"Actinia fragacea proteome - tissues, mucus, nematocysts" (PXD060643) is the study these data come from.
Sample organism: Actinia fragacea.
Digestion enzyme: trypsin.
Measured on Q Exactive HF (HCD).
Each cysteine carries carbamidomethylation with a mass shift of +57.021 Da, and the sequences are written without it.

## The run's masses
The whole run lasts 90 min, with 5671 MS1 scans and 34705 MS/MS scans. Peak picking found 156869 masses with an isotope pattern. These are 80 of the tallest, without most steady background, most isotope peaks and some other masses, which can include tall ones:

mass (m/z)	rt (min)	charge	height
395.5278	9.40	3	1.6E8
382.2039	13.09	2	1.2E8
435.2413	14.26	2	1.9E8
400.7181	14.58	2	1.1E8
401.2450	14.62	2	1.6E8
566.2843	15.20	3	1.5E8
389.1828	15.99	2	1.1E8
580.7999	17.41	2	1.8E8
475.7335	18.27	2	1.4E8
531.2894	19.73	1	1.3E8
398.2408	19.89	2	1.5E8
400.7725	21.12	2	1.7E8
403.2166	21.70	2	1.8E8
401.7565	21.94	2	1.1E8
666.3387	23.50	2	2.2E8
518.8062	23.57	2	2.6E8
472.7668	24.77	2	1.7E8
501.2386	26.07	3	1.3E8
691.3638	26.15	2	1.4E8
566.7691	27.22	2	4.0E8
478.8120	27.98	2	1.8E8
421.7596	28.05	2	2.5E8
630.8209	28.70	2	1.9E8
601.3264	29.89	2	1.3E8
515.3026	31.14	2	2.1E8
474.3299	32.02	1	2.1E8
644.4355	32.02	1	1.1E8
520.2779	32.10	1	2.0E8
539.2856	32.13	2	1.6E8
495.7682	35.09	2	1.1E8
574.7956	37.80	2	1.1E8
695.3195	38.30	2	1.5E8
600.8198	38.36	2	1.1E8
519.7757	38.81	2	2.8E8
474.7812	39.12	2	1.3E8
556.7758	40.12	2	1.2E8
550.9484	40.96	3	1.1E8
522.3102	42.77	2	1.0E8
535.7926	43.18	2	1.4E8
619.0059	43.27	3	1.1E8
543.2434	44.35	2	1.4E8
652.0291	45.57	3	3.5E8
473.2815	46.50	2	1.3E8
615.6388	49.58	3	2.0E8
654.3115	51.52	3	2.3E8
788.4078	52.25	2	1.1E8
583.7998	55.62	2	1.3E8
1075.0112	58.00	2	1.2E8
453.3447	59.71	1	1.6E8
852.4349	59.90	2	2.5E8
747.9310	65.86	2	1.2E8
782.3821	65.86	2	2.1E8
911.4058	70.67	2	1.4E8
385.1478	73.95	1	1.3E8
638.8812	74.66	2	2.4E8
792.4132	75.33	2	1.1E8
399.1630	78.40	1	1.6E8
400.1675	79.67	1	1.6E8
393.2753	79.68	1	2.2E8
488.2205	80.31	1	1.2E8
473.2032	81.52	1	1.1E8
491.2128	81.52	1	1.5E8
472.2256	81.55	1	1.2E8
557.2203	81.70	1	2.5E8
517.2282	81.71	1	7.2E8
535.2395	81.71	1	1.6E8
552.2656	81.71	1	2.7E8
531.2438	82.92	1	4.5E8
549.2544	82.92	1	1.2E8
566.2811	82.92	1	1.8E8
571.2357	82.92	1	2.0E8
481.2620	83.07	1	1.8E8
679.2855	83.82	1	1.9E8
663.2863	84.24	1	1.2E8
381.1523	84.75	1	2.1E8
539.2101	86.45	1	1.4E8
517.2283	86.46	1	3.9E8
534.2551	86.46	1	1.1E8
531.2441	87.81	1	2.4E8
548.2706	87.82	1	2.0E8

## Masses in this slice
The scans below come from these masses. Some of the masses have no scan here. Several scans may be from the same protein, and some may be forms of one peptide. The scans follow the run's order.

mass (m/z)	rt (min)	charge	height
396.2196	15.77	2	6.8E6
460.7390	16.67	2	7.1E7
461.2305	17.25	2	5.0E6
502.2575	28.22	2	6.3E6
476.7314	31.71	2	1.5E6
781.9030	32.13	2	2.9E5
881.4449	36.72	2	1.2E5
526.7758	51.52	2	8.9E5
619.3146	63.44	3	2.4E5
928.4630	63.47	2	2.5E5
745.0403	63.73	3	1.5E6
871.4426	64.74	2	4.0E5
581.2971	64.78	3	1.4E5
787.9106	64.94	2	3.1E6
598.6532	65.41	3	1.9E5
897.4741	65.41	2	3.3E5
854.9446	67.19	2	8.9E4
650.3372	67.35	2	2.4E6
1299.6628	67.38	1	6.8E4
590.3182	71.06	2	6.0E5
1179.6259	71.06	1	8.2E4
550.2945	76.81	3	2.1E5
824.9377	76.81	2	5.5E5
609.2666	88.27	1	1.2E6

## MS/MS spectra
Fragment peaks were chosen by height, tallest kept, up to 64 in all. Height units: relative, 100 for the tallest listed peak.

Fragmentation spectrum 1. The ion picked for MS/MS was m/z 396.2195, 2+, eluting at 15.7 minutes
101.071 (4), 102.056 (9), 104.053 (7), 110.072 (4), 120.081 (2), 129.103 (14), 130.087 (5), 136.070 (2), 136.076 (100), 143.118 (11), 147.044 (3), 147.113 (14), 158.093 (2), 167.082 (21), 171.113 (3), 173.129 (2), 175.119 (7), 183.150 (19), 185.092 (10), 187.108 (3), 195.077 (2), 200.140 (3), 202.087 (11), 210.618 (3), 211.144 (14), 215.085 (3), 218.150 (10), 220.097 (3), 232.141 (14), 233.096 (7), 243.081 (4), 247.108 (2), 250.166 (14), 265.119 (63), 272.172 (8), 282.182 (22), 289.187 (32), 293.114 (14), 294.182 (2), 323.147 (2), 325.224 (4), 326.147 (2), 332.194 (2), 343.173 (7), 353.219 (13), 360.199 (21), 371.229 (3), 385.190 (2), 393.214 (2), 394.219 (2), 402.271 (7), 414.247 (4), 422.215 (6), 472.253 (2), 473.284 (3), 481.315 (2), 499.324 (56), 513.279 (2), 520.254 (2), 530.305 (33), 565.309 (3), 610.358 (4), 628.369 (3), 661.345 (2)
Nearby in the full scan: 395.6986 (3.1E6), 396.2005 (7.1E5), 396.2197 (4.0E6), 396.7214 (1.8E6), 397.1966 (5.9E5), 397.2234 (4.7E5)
Proposed peptide: YEPIAAK [0.99]
From: Aminopeptidase (LOC116307796, A0A6P8J852, Actinia tenebrosa)
Assigned peaks: [(102.056, "imm. E"), (129.103, "y1-H2O"), (130.087, "y1-NH3"), (136.076, "imm. Y"), (147.113, "y1"), (183.150, "internal PI-CO"), (200.140, "y2-H2O"), (211.144, "internal PI"), (218.150, "y2"), (250.166, "y5++"), (265.119, "a2"), (282.182, "internal PIA"), (289.187, "y3"), (293.114, "b2"), (353.219, "internal PIAA"), (402.271, "y4"), (499.324, "y5"), (610.358, "y6-H2O"), (628.369, "y6")]

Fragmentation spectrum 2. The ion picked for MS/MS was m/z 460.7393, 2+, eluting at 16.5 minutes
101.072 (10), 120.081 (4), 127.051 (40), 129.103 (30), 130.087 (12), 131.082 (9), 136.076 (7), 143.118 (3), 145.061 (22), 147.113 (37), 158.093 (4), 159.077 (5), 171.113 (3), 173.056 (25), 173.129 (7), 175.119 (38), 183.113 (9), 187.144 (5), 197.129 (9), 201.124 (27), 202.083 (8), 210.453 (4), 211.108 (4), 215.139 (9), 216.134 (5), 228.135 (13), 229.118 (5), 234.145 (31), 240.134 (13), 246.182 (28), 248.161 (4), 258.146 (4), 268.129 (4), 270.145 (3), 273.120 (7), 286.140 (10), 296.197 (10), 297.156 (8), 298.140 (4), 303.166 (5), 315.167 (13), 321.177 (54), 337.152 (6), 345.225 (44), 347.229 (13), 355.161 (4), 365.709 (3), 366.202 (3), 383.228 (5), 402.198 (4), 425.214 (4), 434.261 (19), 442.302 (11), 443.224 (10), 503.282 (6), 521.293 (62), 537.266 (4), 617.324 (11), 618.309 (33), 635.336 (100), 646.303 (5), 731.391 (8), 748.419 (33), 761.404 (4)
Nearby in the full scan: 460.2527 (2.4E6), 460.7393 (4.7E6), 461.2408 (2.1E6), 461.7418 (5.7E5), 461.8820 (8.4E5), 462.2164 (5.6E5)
Proposed peptide: GDLNSLSSK [0.99]
From: phosphoenolpyruvate carboxykinase (GTP) (LOC116303070, A0A6P8IMW7, Actinia tenebrosa)
Assigned peaks: [(129.103, "y1-H2O"), (130.087, "y1-NH3"), (145.061, "a2"), (147.113, "y1"), (173.056, "b2"), (173.129, "internal SL-CO"), (183.113, "internal SL-H2O"), (201.124, "internal SL"), (202.083, "internal NS"), (216.134, "y2-H2O"), (228.135, "internal LN"), (229.118, "internal DL"), (234.145, "y2"), (258.146, "a3"), (268.129, "b3-H2O"), (286.140, "b3"), (297.156, "internal LNS-H2O"), (303.166, "y3-H2O"), (315.167, "internal LNS"), (321.177, "y3"), (365.709, "y7-H2O++"), (366.202, "y7-NH3++"), (402.198, "internal NSLS"), (434.261, "y4"), (503.282, "y5-H2O"), (521.293, "y5"), (617.324, "y6-H2O"), (618.309, "y6-NH3"), (635.336, "y6"), (731.391, "y7-NH3"), (748.419, "y7")]

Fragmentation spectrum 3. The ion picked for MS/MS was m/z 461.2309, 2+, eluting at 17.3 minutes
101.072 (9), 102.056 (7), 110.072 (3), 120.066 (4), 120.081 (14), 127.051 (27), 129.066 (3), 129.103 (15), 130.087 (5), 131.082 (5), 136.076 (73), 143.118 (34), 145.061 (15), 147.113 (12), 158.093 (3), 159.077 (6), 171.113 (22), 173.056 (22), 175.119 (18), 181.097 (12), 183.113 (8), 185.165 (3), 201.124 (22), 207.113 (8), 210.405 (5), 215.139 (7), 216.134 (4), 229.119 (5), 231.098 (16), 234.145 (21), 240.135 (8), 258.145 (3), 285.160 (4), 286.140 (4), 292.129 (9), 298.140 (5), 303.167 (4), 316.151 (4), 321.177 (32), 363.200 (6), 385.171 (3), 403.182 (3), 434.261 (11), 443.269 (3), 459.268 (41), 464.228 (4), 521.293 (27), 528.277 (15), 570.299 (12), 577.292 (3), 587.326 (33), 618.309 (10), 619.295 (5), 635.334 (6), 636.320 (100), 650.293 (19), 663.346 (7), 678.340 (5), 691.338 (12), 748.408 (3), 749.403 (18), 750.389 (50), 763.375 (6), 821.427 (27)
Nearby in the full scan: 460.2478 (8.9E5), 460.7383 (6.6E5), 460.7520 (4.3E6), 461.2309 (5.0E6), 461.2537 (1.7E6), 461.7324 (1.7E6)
Against scan 2, the neutral mass is about 0.98 Da heavier. The peaks in common include scan 2's b2, b3, y1, y2, y3, y4 and y5. Moved by the same mass: scan 2's y6 to 636.320, y7 to 749.403.
Proposed peptide: GDLN[Deamidated]SLSSK [0.99]
From: phosphoenolpyruvate carboxykinase (GTP) (LOC116303070, A0A6P8IMW7, Actinia tenebrosa)
Assigned peaks: [(129.103, "y1-H2O"), (130.087, "y1-NH3"), (145.061, "a2"), (147.113, "y1"), (173.056, "b2"), (216.134, "y2-H2O"), (234.145, "y2"), (258.145, "a3"), (286.140, "b3"), (298.140, "internal LN[Deamidated]S-H2O"), (303.167, "y3-H2O"), (316.151, "internal LN[Deamidated]S"), (321.177, "y3"), (403.182, "internal N[Deamidated]SLS"), (434.261, "y4"), (521.293, "y5"), (618.309, "y6-H2O"), (619.295, "y6-NH3"), (636.320, "y6"), (749.403, "y7")]

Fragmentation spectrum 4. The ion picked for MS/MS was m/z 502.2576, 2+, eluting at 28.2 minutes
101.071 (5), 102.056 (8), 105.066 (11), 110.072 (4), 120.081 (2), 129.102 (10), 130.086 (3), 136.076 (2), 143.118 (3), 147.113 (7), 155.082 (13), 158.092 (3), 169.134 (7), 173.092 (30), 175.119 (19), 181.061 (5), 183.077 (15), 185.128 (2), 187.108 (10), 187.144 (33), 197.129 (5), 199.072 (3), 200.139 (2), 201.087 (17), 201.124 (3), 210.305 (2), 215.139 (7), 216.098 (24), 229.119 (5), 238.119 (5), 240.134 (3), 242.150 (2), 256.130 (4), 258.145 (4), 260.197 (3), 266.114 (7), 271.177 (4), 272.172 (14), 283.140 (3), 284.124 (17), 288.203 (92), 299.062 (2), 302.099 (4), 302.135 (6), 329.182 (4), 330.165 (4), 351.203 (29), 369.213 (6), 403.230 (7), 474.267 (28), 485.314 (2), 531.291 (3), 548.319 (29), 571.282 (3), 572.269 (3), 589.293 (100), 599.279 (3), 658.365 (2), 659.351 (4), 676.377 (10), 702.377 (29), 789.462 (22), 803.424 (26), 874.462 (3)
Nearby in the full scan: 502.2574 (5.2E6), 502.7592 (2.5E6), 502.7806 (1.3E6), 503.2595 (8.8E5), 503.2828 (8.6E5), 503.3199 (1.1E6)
Proposed peptide: EATIDADLR [0.99]
From: Aminopeptidase (LOC116307796, A0A6P8J852, Actinia tenebrosa)
Assigned peaks: [(102.056, "a1"), (158.092, "y1-NH3"), (173.092, "a2"), (175.119, "y1"), (183.077, "b2-H2O"), (187.144, "internal TI-CO"), (197.129, "internal TI-H2O"), (201.087, "b2"), (201.124, "internal ID-CO"), (215.139, "internal TI"), (229.119, "internal ID"), (271.177, "y2-NH3"), (284.124, "b3-H2O"), (288.203, "y2"), (302.099, "internal DAD"), (302.135, "b3"), (330.165, "internal TID"), (403.230, "y3"), (474.267, "y4"), (571.282, "y5-H2O"), (572.269, "y5-NH3"), (589.293, "y5"), (702.377, "y6"), (803.424, "y7"), (874.462, "y8")]

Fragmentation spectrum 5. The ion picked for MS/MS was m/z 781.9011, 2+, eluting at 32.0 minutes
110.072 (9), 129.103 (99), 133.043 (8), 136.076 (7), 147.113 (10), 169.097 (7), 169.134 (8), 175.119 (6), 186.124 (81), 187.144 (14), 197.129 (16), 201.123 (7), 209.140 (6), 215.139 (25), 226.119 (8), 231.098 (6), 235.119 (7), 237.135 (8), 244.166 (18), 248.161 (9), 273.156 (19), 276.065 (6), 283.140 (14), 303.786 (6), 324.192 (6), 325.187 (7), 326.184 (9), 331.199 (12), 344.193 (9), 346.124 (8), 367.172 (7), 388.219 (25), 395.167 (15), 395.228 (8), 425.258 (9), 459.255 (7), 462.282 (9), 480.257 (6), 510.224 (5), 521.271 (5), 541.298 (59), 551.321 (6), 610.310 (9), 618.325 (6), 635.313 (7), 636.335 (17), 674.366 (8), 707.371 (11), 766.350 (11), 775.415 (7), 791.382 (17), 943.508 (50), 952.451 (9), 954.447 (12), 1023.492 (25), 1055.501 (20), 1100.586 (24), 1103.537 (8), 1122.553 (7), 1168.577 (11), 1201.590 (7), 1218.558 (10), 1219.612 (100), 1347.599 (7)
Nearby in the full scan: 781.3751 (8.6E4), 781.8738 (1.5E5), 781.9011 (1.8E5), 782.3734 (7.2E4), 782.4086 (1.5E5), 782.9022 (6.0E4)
Proposed peptide: ASGKPVASVMNSWTK [0.90]
From: Aminopeptidase (LOC116307796, A0A6P8J852, Actinia tenebrosa)
Assigned peaks: [(129.103, "y1-H2O"), (147.113, "y1"), (248.161, "y2"), (273.156, "internal SGK"), (326.184, "b4-H2O"), (344.193, "b4"), (521.271, "y4"), (610.310, "y11++"), (635.313, "y5"), (674.366, "y12++"), (766.350, "y6"), (952.451, "y8"), (1023.492, "y9"), (1122.553, "y10"), (1201.590, "y11-H2O"), (1219.612, "y11")]

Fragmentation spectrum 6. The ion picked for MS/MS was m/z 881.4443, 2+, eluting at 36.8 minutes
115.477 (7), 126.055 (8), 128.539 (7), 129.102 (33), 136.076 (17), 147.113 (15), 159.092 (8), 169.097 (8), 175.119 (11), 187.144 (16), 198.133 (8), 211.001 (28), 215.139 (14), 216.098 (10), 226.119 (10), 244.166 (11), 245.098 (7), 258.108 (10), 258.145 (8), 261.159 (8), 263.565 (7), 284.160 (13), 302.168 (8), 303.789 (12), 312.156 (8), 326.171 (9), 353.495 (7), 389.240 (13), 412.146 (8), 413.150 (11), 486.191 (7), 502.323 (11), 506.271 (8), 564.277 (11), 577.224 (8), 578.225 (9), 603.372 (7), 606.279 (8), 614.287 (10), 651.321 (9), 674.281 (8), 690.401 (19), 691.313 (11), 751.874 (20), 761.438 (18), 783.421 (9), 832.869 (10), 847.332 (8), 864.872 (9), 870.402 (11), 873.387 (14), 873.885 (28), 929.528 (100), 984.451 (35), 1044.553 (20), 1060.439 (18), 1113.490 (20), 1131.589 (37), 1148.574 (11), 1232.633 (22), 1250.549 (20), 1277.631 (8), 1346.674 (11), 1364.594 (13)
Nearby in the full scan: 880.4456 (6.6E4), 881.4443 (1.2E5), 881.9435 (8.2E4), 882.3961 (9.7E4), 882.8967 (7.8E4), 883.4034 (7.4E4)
Proposed peptide: ITSNNTSDPAASTLLEK [0.99]
From: Aminopeptidase (LOC116307796, A0A6P8J852, Actinia tenebrosa)
Assigned peaks: [(129.102, "y1-H2O"), (147.113, "y1"), (187.144, "a2"), (215.139, "b2"), (258.145, "y2-H2O"), (284.160, "b3-H2O"), (302.168, "b3"), (389.240, "y3"), (502.323, "y4"), (603.372, "y5"), (690.401, "y6"), (761.438, "y7"), (929.528, "y9"), (1044.553, "y10"), (1131.589, "y11"), (1232.633, "y12"), (1346.674, "y13")]

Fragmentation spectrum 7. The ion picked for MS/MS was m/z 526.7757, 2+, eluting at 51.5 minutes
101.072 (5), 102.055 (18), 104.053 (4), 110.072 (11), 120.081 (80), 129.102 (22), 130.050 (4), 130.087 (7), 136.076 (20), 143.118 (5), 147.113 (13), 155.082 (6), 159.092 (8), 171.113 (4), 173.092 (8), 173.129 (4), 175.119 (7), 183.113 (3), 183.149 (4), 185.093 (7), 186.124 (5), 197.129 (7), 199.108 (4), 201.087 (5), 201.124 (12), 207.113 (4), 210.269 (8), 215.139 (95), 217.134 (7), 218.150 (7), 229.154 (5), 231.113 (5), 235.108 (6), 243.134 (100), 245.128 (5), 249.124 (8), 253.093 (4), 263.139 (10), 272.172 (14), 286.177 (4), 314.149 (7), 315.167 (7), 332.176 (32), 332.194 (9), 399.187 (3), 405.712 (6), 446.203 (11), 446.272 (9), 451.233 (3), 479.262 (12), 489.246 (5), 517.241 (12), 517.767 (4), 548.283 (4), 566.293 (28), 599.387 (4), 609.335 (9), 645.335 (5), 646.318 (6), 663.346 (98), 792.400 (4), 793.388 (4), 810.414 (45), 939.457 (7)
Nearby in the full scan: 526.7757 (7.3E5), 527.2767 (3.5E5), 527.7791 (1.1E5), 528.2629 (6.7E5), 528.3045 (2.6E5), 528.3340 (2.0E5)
Proposed peptide: QSDLYALSR [0.30]
From: Aminopeptidase (LOC116307796, A0A6P8J852, Actinia tenebrosa), if the peptide is right
Assigned peaks: [(101.072, "a1"), (136.076, "imm. Y"), (175.119, "y1"), (245.128, "y2-NH3"), (446.272, "y4"), (517.767, "p-H2O++"), (609.335, "y5")]

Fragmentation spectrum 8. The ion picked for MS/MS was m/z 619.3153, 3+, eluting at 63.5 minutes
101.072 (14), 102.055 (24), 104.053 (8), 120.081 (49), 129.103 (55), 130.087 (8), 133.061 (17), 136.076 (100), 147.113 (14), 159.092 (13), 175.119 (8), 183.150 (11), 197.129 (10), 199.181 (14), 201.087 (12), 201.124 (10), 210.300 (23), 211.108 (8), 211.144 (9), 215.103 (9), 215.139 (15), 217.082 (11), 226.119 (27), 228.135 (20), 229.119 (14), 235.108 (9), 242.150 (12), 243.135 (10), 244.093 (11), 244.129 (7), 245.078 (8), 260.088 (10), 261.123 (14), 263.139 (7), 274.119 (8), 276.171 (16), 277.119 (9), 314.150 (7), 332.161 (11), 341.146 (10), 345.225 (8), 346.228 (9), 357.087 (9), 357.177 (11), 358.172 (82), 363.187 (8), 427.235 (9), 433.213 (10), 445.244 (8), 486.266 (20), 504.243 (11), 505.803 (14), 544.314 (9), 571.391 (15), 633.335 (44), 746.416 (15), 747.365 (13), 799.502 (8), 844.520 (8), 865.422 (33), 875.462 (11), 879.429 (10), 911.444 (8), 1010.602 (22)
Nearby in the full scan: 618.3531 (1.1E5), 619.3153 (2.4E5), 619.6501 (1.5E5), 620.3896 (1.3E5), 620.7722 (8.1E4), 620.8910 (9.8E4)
Proposed peptide: VQEFVSGYAEIFKPQN [0.99]
From: phosphoenolpyruvate carboxykinase (GTP) (LOC116303070, A0A6P8IMW7, Actinia tenebrosa)
Assigned peaks: [(101.072, "imm. Q"), (102.055, "imm. E"), (120.081, "imm. F"), (133.061, "y1"), (136.076, "imm. Y"), (201.087, "internal AE"), (211.108, "b2-NH3"), (215.139, "internal EI-CO"), (226.119, "internal PQ"), (228.135, "b2"), (235.108, "internal YA"), (243.135, "internal EI"), (244.093, "y2-NH3"), (244.129, "internal VSG"), (261.123, "y2"), (276.171, "internal FK"), (277.119, "internal EF"), (341.146, "y3-NH3"), (357.177, "b3"), (358.172, "y3"), (486.266, "y4"), (504.243, "b4"), (633.335, "y5"), (746.416, "y6"), (747.365, "b7"), (875.462, "y7")]

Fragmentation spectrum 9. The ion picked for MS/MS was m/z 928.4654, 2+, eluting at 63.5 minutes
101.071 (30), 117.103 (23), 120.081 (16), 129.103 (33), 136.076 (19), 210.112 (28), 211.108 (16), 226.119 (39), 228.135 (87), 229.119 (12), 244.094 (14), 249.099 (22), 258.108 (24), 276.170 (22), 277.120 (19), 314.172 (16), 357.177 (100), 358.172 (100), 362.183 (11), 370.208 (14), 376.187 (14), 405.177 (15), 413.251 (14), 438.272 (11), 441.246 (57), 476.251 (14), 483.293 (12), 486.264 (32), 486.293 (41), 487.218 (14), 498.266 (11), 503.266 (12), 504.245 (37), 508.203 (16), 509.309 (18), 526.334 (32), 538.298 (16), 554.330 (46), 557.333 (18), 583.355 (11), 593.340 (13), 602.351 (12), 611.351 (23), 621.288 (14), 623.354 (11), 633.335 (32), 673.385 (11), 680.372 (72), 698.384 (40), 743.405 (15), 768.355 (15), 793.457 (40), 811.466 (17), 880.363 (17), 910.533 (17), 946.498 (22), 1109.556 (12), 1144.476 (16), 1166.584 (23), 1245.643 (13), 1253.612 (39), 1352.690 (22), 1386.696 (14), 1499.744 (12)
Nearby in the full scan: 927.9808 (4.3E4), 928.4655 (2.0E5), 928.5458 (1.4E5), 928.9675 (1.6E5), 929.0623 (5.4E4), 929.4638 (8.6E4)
Same neutral mass as scan 8, in a different charge state and at about the same time. Recurring here: that scan's b2, b3, b4, y3, y4 and y5.
Proposed peptide: VQEFVSGYAEIFKPQN [0.99]
From: phosphoenolpyruvate carboxykinase (GTP) (LOC116303070, A0A6P8IMW7, Actinia tenebrosa)
Assigned peaks: [(101.071, "imm. Q"), (120.081, "imm. F"), (136.076, "imm. Y"), (211.108, "b2-NH3"), (228.135, "b2"), (244.094, "y2-NH3"), (314.172, "internal AEI"), (357.177, "b3"), (358.172, "y3"), (376.187, "internal EFV"), (405.177, "internal QEF"), (476.251, "a4"), (486.264, "y4"), (487.218, "b4-NH3"), (504.245, "b4"), (633.335, "y5"), (946.498, "y8"), (1109.556, "y9"), (1166.584, "y10"), (1253.612, "y11"), (1352.690, "y12"), (1499.744, "y13")]

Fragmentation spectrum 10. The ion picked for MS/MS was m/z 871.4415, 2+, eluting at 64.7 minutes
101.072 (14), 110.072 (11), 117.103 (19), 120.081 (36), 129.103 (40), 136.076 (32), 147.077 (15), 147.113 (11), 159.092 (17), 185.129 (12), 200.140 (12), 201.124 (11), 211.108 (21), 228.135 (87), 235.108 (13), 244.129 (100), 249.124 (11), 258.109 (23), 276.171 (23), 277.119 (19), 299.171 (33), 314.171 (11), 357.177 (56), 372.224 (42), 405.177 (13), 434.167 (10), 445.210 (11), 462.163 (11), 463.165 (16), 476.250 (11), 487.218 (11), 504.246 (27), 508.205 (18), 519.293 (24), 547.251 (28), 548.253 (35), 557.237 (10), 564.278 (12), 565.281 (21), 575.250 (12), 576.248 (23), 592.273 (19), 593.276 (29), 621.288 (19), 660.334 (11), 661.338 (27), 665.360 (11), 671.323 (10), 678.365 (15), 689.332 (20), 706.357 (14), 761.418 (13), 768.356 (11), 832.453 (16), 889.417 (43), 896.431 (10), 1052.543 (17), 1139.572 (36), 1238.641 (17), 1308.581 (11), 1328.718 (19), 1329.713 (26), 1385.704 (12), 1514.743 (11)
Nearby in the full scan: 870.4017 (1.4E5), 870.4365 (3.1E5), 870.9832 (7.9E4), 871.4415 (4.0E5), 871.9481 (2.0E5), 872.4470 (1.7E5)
Against scan 9, this peptide measures about 114.05 Da lighter. Recurring here: scan 9's b2, b3 and b4. Shifted by that mass: that scan's y3 to 244.129 (y2 here), y4 to 372.224 (y3 here), y5 to 519.293 (y4 here), y8 to 832.453 (y7 here), y10 to 1052.543 (y9 here).
Proposed peptide: VQEFVSGYAEIFKPQ [0.99]
From: phosphoenolpyruvate carboxykinase (GTP) (LOC116303070, A0A6P8IMW7, Actinia tenebrosa)
Assigned peaks: [(101.072, "imm. Q"), (120.081, "imm. F"), (136.076, "imm. Y"), (147.077, "y1"), (200.140, "a2"), (211.108, "b2-NH3"), (228.135, "b2"), (235.108, "internal YA"), (244.129, "y2"), (249.124, "internal EF-CO"), (258.109, "internal QE"), (276.171, "internal FK"), (277.119, "internal EF"), (314.171, "internal AEI"), (357.177, "b3"), (372.224, "y3"), (405.177, "internal QEF"), (476.250, "a4"), (487.218, "b4-NH3"), (504.246, "b4"), (519.293, "y4"), (761.418, "y6"), (832.453, "y7"), (1052.543, "y9"), (1139.572, "y10"), (1238.641, "y11"), (1385.704, "y12"), (1514.743, "y13")]

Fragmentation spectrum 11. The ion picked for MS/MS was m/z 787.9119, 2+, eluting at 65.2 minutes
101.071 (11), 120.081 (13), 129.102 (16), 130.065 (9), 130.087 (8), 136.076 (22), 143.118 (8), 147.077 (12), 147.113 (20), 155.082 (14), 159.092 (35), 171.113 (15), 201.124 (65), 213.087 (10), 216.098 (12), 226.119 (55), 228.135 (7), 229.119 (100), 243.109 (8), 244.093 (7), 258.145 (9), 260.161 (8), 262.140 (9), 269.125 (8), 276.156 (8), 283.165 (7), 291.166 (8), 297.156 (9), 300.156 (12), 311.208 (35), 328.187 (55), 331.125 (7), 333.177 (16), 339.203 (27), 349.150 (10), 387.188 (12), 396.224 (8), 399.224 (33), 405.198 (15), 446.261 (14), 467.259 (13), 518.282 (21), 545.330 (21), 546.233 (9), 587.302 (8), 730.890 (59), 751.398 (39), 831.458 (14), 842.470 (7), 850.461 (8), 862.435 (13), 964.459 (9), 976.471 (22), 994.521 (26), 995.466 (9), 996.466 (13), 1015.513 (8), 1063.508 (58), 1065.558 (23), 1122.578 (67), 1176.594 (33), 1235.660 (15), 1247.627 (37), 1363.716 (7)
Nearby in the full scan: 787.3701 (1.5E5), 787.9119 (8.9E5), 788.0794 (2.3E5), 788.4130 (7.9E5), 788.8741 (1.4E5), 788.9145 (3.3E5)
Proposed peptide: DLVALSNMNVIEEK [0.99]
From: Aminopeptidase (LOC116307796, A0A6P8J852, Actinia tenebrosa)
Assigned peaks: [(129.102, "y1-H2O"), (130.087, "y1-NH3"), (147.113, "y1"), (201.124, "a2"), (229.119, "b2"), (258.145, "y2-H2O"), (276.156, "y2"), (328.187, "b3"), (387.188, "y3-H2O"), (399.224, "b4"), (405.198, "y3"), (518.282, "y4"), (862.435, "y7"), (976.471, "y8"), (1063.508, "y9"), (1176.594, "y10"), (1247.627, "y11")]

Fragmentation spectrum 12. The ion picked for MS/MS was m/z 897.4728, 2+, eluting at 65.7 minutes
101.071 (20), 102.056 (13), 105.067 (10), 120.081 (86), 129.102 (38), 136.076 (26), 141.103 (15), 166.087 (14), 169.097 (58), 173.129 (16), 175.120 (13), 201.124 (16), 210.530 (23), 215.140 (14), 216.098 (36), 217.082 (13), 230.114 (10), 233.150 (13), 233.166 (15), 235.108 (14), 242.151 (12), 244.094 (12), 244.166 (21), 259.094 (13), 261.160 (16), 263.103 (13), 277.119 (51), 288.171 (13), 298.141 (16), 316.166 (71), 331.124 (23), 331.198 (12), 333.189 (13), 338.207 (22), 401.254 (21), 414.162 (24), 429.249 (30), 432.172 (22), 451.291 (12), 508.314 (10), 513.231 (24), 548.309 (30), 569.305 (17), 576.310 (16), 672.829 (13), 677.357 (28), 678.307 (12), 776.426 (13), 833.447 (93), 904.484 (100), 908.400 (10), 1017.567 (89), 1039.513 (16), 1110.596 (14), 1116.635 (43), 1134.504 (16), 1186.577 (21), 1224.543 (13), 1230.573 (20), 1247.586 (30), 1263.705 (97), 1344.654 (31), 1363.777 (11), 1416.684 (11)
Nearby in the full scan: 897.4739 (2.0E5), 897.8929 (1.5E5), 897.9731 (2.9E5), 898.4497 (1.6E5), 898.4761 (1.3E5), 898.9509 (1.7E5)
Proposed peptide: SQDTVFVIAGVTGSVTGR [0.99]
From: Aminopeptidase (LOC116307796, A0A6P8J852, Actinia tenebrosa)
Assigned peaks: [(101.071, "imm. Q"), (120.081, "imm. F"), (173.129, "internal TV-CO"), (175.120, "y1"), (201.124, "internal TV"), (216.098, "b2"), (217.082, "internal DT"), (242.151, "internal IAG"), (244.094, "internal QD"), (331.124, "b3"), (333.189, "y3"), (414.162, "b4-H2O"), (432.172, "b4"), (513.231, "b5-H2O"), (576.310, "y6"), (677.357, "y7"), (678.307, "b6"), (776.426, "y8"), (833.447, "y9"), (904.484, "y10"), (1017.567, "y11"), (1116.635, "y12"), (1263.705, "y13")]

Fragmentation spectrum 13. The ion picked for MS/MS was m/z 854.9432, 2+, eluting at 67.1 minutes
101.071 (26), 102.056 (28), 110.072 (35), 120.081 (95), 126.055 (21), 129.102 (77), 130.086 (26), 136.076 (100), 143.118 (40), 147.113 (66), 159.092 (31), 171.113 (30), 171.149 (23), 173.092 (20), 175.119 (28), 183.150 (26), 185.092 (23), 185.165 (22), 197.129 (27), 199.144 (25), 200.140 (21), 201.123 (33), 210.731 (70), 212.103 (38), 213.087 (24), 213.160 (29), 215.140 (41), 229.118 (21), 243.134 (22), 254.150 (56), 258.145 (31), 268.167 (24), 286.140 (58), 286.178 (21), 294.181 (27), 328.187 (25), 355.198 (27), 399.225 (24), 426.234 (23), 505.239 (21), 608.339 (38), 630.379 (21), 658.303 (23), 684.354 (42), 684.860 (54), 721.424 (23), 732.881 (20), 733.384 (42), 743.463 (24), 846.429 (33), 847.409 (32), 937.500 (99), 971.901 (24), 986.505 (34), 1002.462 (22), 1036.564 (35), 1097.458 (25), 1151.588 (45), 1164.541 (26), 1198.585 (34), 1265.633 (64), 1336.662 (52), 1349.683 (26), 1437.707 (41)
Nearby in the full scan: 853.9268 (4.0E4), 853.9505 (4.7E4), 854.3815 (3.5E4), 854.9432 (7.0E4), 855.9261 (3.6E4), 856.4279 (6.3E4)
Proposed peptide: GTLTANDVSEINSLFK [0.99]
From: Metalloendopeptidase (LOC116307179, A0A6P8J5J0, Actinia tenebrosa)
Assigned peaks: [(102.056, "imm. E"), (120.081, "imm. F"), (129.102, "y1-H2O"), (130.086, "y1-NH3"), (147.113, "y1"), (254.150, "b3-H2O"), (268.167, "internal LTA-H2O"), (286.178, "internal LTA"), (294.181, "y2"), (355.198, "b4-H2O"), (426.234, "b5-H2O"), (608.339, "y5"), (721.424, "y6"), (846.429, "p-NH3++"), (937.500, "y8"), (1036.564, "y9"), (1151.588, "y10"), (1265.633, "y11"), (1336.662, "y12"), (1437.707, "y13")]

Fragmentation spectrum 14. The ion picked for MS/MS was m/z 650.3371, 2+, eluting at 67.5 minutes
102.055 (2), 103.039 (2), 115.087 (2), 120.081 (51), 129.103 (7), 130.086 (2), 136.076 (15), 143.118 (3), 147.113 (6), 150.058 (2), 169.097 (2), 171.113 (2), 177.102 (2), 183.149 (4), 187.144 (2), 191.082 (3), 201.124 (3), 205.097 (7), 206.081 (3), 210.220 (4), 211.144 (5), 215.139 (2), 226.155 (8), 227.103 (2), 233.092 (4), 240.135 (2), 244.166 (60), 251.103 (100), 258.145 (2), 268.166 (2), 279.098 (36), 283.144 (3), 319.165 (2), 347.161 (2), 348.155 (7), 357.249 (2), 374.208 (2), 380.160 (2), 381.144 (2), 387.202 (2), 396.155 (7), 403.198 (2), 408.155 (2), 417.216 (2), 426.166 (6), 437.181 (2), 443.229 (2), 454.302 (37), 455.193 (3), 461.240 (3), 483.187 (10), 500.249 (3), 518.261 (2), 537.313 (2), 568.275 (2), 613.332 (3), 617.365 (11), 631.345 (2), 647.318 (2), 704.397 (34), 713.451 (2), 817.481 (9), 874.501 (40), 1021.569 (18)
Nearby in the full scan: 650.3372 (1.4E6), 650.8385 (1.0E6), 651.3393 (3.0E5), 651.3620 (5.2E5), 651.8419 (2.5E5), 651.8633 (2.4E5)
Proposed peptide: DYFGISYPLPK [0.99]
From: Aminopeptidase (LOC116307796, A0A6P8J852, Actinia tenebrosa)
Assigned peaks: [(120.081, "imm. F"), (129.103, "y1-H2O"), (130.086, "y1-NH3"), (136.076, "imm. Y"), (143.118, "internal GI-CO"), (147.113, "y1"), (171.113, "internal GI"), (177.102, "internal FG-CO"), (183.149, "internal PL-CO"), (201.124, "internal IS"), (205.097, "internal FG"), (211.144, "internal PL"), (226.155, "y2-H2O"), (240.135, "internal GIS-H2O"), (244.166, "y2"), (251.103, "a2"), (258.145, "internal GIS"), (279.098, "b2"), (348.155, "internal SYP"), (357.249, "y3"), (374.208, "internal YPL"), (408.155, "b3-H2O"), (426.166, "b3"), (454.302, "y4"), (455.193, "a4"), (461.240, "internal ISYP"), (483.187, "b4"), (617.365, "y5"), (704.397, "y6"), (817.481, "y7"), (874.501, "y8"), (1021.569, "y9")]

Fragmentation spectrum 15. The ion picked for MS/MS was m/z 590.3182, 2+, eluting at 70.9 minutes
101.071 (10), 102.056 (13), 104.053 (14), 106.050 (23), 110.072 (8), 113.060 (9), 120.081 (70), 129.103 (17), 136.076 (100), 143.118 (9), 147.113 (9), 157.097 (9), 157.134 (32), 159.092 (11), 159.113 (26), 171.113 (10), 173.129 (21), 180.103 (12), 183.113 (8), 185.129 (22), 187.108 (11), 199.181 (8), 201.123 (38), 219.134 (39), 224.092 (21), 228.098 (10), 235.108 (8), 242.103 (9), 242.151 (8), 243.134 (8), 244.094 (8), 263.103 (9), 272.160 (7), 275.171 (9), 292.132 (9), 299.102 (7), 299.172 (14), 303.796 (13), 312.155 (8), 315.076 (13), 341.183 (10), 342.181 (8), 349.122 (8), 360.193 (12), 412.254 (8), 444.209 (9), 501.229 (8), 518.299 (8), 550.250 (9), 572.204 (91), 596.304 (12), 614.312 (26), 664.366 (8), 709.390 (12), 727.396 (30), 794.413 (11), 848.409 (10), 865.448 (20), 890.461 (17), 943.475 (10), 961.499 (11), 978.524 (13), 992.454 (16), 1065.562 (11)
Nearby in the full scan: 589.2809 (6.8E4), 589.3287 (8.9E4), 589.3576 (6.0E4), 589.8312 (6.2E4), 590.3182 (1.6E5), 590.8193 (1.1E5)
Proposed peptide: LGLQSDLYALS [0.98]
From: Aminopeptidase (LOC116307796, A0A6P8J852, Actinia tenebrosa)
Assigned peaks: [(101.071, "imm. Q"), (106.050, "y1"), (136.076, "imm. Y"), (143.118, "a2"), (171.113, "b2"), (201.123, "y2-H2O"), (219.134, "y2"), (272.160, "y3-H2O"), (299.172, "internal GLQ"), (412.254, "b4"), (444.209, "internal LQSD"), (596.304, "b6-H2O"), (614.312, "b6"), (709.390, "b7-H2O"), (727.396, "b7"), (890.461, "b8"), (943.475, "b9-H2O"), (961.499, "b9")]

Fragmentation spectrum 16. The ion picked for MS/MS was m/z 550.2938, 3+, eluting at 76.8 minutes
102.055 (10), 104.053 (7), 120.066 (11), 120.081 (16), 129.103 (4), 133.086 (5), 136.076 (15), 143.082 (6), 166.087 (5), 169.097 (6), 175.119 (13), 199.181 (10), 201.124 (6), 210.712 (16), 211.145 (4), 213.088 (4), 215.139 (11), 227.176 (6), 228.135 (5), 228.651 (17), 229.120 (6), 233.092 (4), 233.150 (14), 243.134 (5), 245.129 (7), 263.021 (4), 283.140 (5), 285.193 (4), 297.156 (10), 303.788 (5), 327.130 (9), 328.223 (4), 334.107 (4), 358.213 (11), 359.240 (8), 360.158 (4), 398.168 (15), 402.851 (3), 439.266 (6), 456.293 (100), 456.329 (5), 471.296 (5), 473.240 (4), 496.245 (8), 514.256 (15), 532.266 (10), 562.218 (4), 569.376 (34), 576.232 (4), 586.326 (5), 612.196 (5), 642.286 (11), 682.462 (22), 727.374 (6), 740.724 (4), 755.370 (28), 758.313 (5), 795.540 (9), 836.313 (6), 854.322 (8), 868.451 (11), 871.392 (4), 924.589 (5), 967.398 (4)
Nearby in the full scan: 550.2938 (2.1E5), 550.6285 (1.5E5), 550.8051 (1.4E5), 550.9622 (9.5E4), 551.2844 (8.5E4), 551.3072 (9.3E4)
Proposed peptide: YDSDMLELLLPAIR [0.99]
From: Aminopeptidase (LOC116307796, A0A6P8J852, Actinia tenebrosa)
Assigned peaks: [(102.055, "imm. E"), (104.053, "imm. M"), (136.076, "imm. Y"), (169.097, "internal PA"), (175.119, "y1"), (199.181, "internal LL-CO"), (211.145, "internal LP"), (215.139, "internal LE-CO"), (227.176, "internal LL"), (228.651, "y4++"), (243.134, "internal LE"), (285.193, "y5++"), (334.107, "internal SDM"), (359.240, "y3"), (360.158, "internal DML"), (439.266, "y4-NH3"), (456.293, "y4"), (569.376, "y5"), (612.196, "b5"), (682.462, "y6"), (795.540, "y7"), (836.313, "b7-H2O"), (854.322, "b7"), (924.589, "y8"), (967.398, "b8")]

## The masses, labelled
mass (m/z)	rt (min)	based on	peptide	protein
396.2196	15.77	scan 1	YEPIAAK	Aminopeptidase (A0A6P8J852)
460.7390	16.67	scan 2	GDLNSLSSK	phosphoenolpyruvate carboxykinase (GTP) (A0A6P8IMW7)
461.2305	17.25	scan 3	GDLN[Deamidated]SLSSK	phosphoenolpyruvate carboxykinase (GTP) (A0A6P8IMW7)
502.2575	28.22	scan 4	EATIDADLR	Aminopeptidase (A0A6P8J852)
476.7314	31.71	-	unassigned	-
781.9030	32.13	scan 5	ASGKPVASVMNSWTK	Aminopeptidase (A0A6P8J852)
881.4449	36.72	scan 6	ITSNNTSDPAASTLLEK	Aminopeptidase (A0A6P8J852)
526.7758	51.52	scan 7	QSDLYALSR (only a guess)	Aminopeptidase (A0A6P8J852), if the peptide is right
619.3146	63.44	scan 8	VQEFVSGYAEIFKPQN	phosphoenolpyruvate carboxykinase (GTP) (A0A6P8IMW7)
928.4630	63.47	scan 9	VQEFVSGYAEIFKPQN	phosphoenolpyruvate carboxykinase (GTP) (A0A6P8IMW7)
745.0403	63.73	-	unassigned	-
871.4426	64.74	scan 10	VQEFVSGYAEIFKPQ	phosphoenolpyruvate carboxykinase (GTP) (A0A6P8IMW7)
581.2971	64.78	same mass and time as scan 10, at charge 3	VQEFVSGYAEIFKPQ	phosphoenolpyruvate carboxykinase (GTP) (A0A6P8IMW7)
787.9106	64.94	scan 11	DLVALSNMNVIEEK	Aminopeptidase (A0A6P8J852)
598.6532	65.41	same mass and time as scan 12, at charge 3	SQDTVFVIAGVTGSVTGR	Aminopeptidase (A0A6P8J852)
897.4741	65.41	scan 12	SQDTVFVIAGVTGSVTGR	Aminopeptidase (A0A6P8J852)
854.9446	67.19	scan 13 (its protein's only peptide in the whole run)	GTLTANDVSEINSLFK	Metalloendopeptidase (A0A6P8J5J0) (rests on one peptide)
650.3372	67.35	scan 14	DYFGISYPLPK	Aminopeptidase (A0A6P8J852)
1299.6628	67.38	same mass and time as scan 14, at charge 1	DYFGISYPLPK	Aminopeptidase (A0A6P8J852)
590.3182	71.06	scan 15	LGLQSDLYALS	Aminopeptidase (A0A6P8J852)
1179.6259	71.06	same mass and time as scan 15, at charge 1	LGLQSDLYALS	Aminopeptidase (A0A6P8J852)
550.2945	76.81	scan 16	YDSDMLELLLPAIR	Aminopeptidase (A0A6P8J852)
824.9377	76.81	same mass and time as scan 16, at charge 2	YDSDMLELLLPAIR	Aminopeptidase (A0A6P8J852)
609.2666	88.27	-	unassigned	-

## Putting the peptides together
- Scans 1, 4, 5, 6, 11, 12, 14, 15 and 16: 9 peptides of Aminopeptidase (LOC116307796, A0A6P8J852, Actinia tenebrosa). These scans cover residues 207-220, 292-302, 483-497, 544-560, 590-603, 613-623, 680-686, 733-741 and 803-820 of its 910 residues. Scan 7 may belong here too.
- Scans 2, 3, 8, 9 and 10: 3 peptides of phosphoenolpyruvate carboxykinase (GTP) (LOC116303070, A0A6P8IMW7, Actinia tenebrosa). These scans cover residues 39-63 of its 644 residues.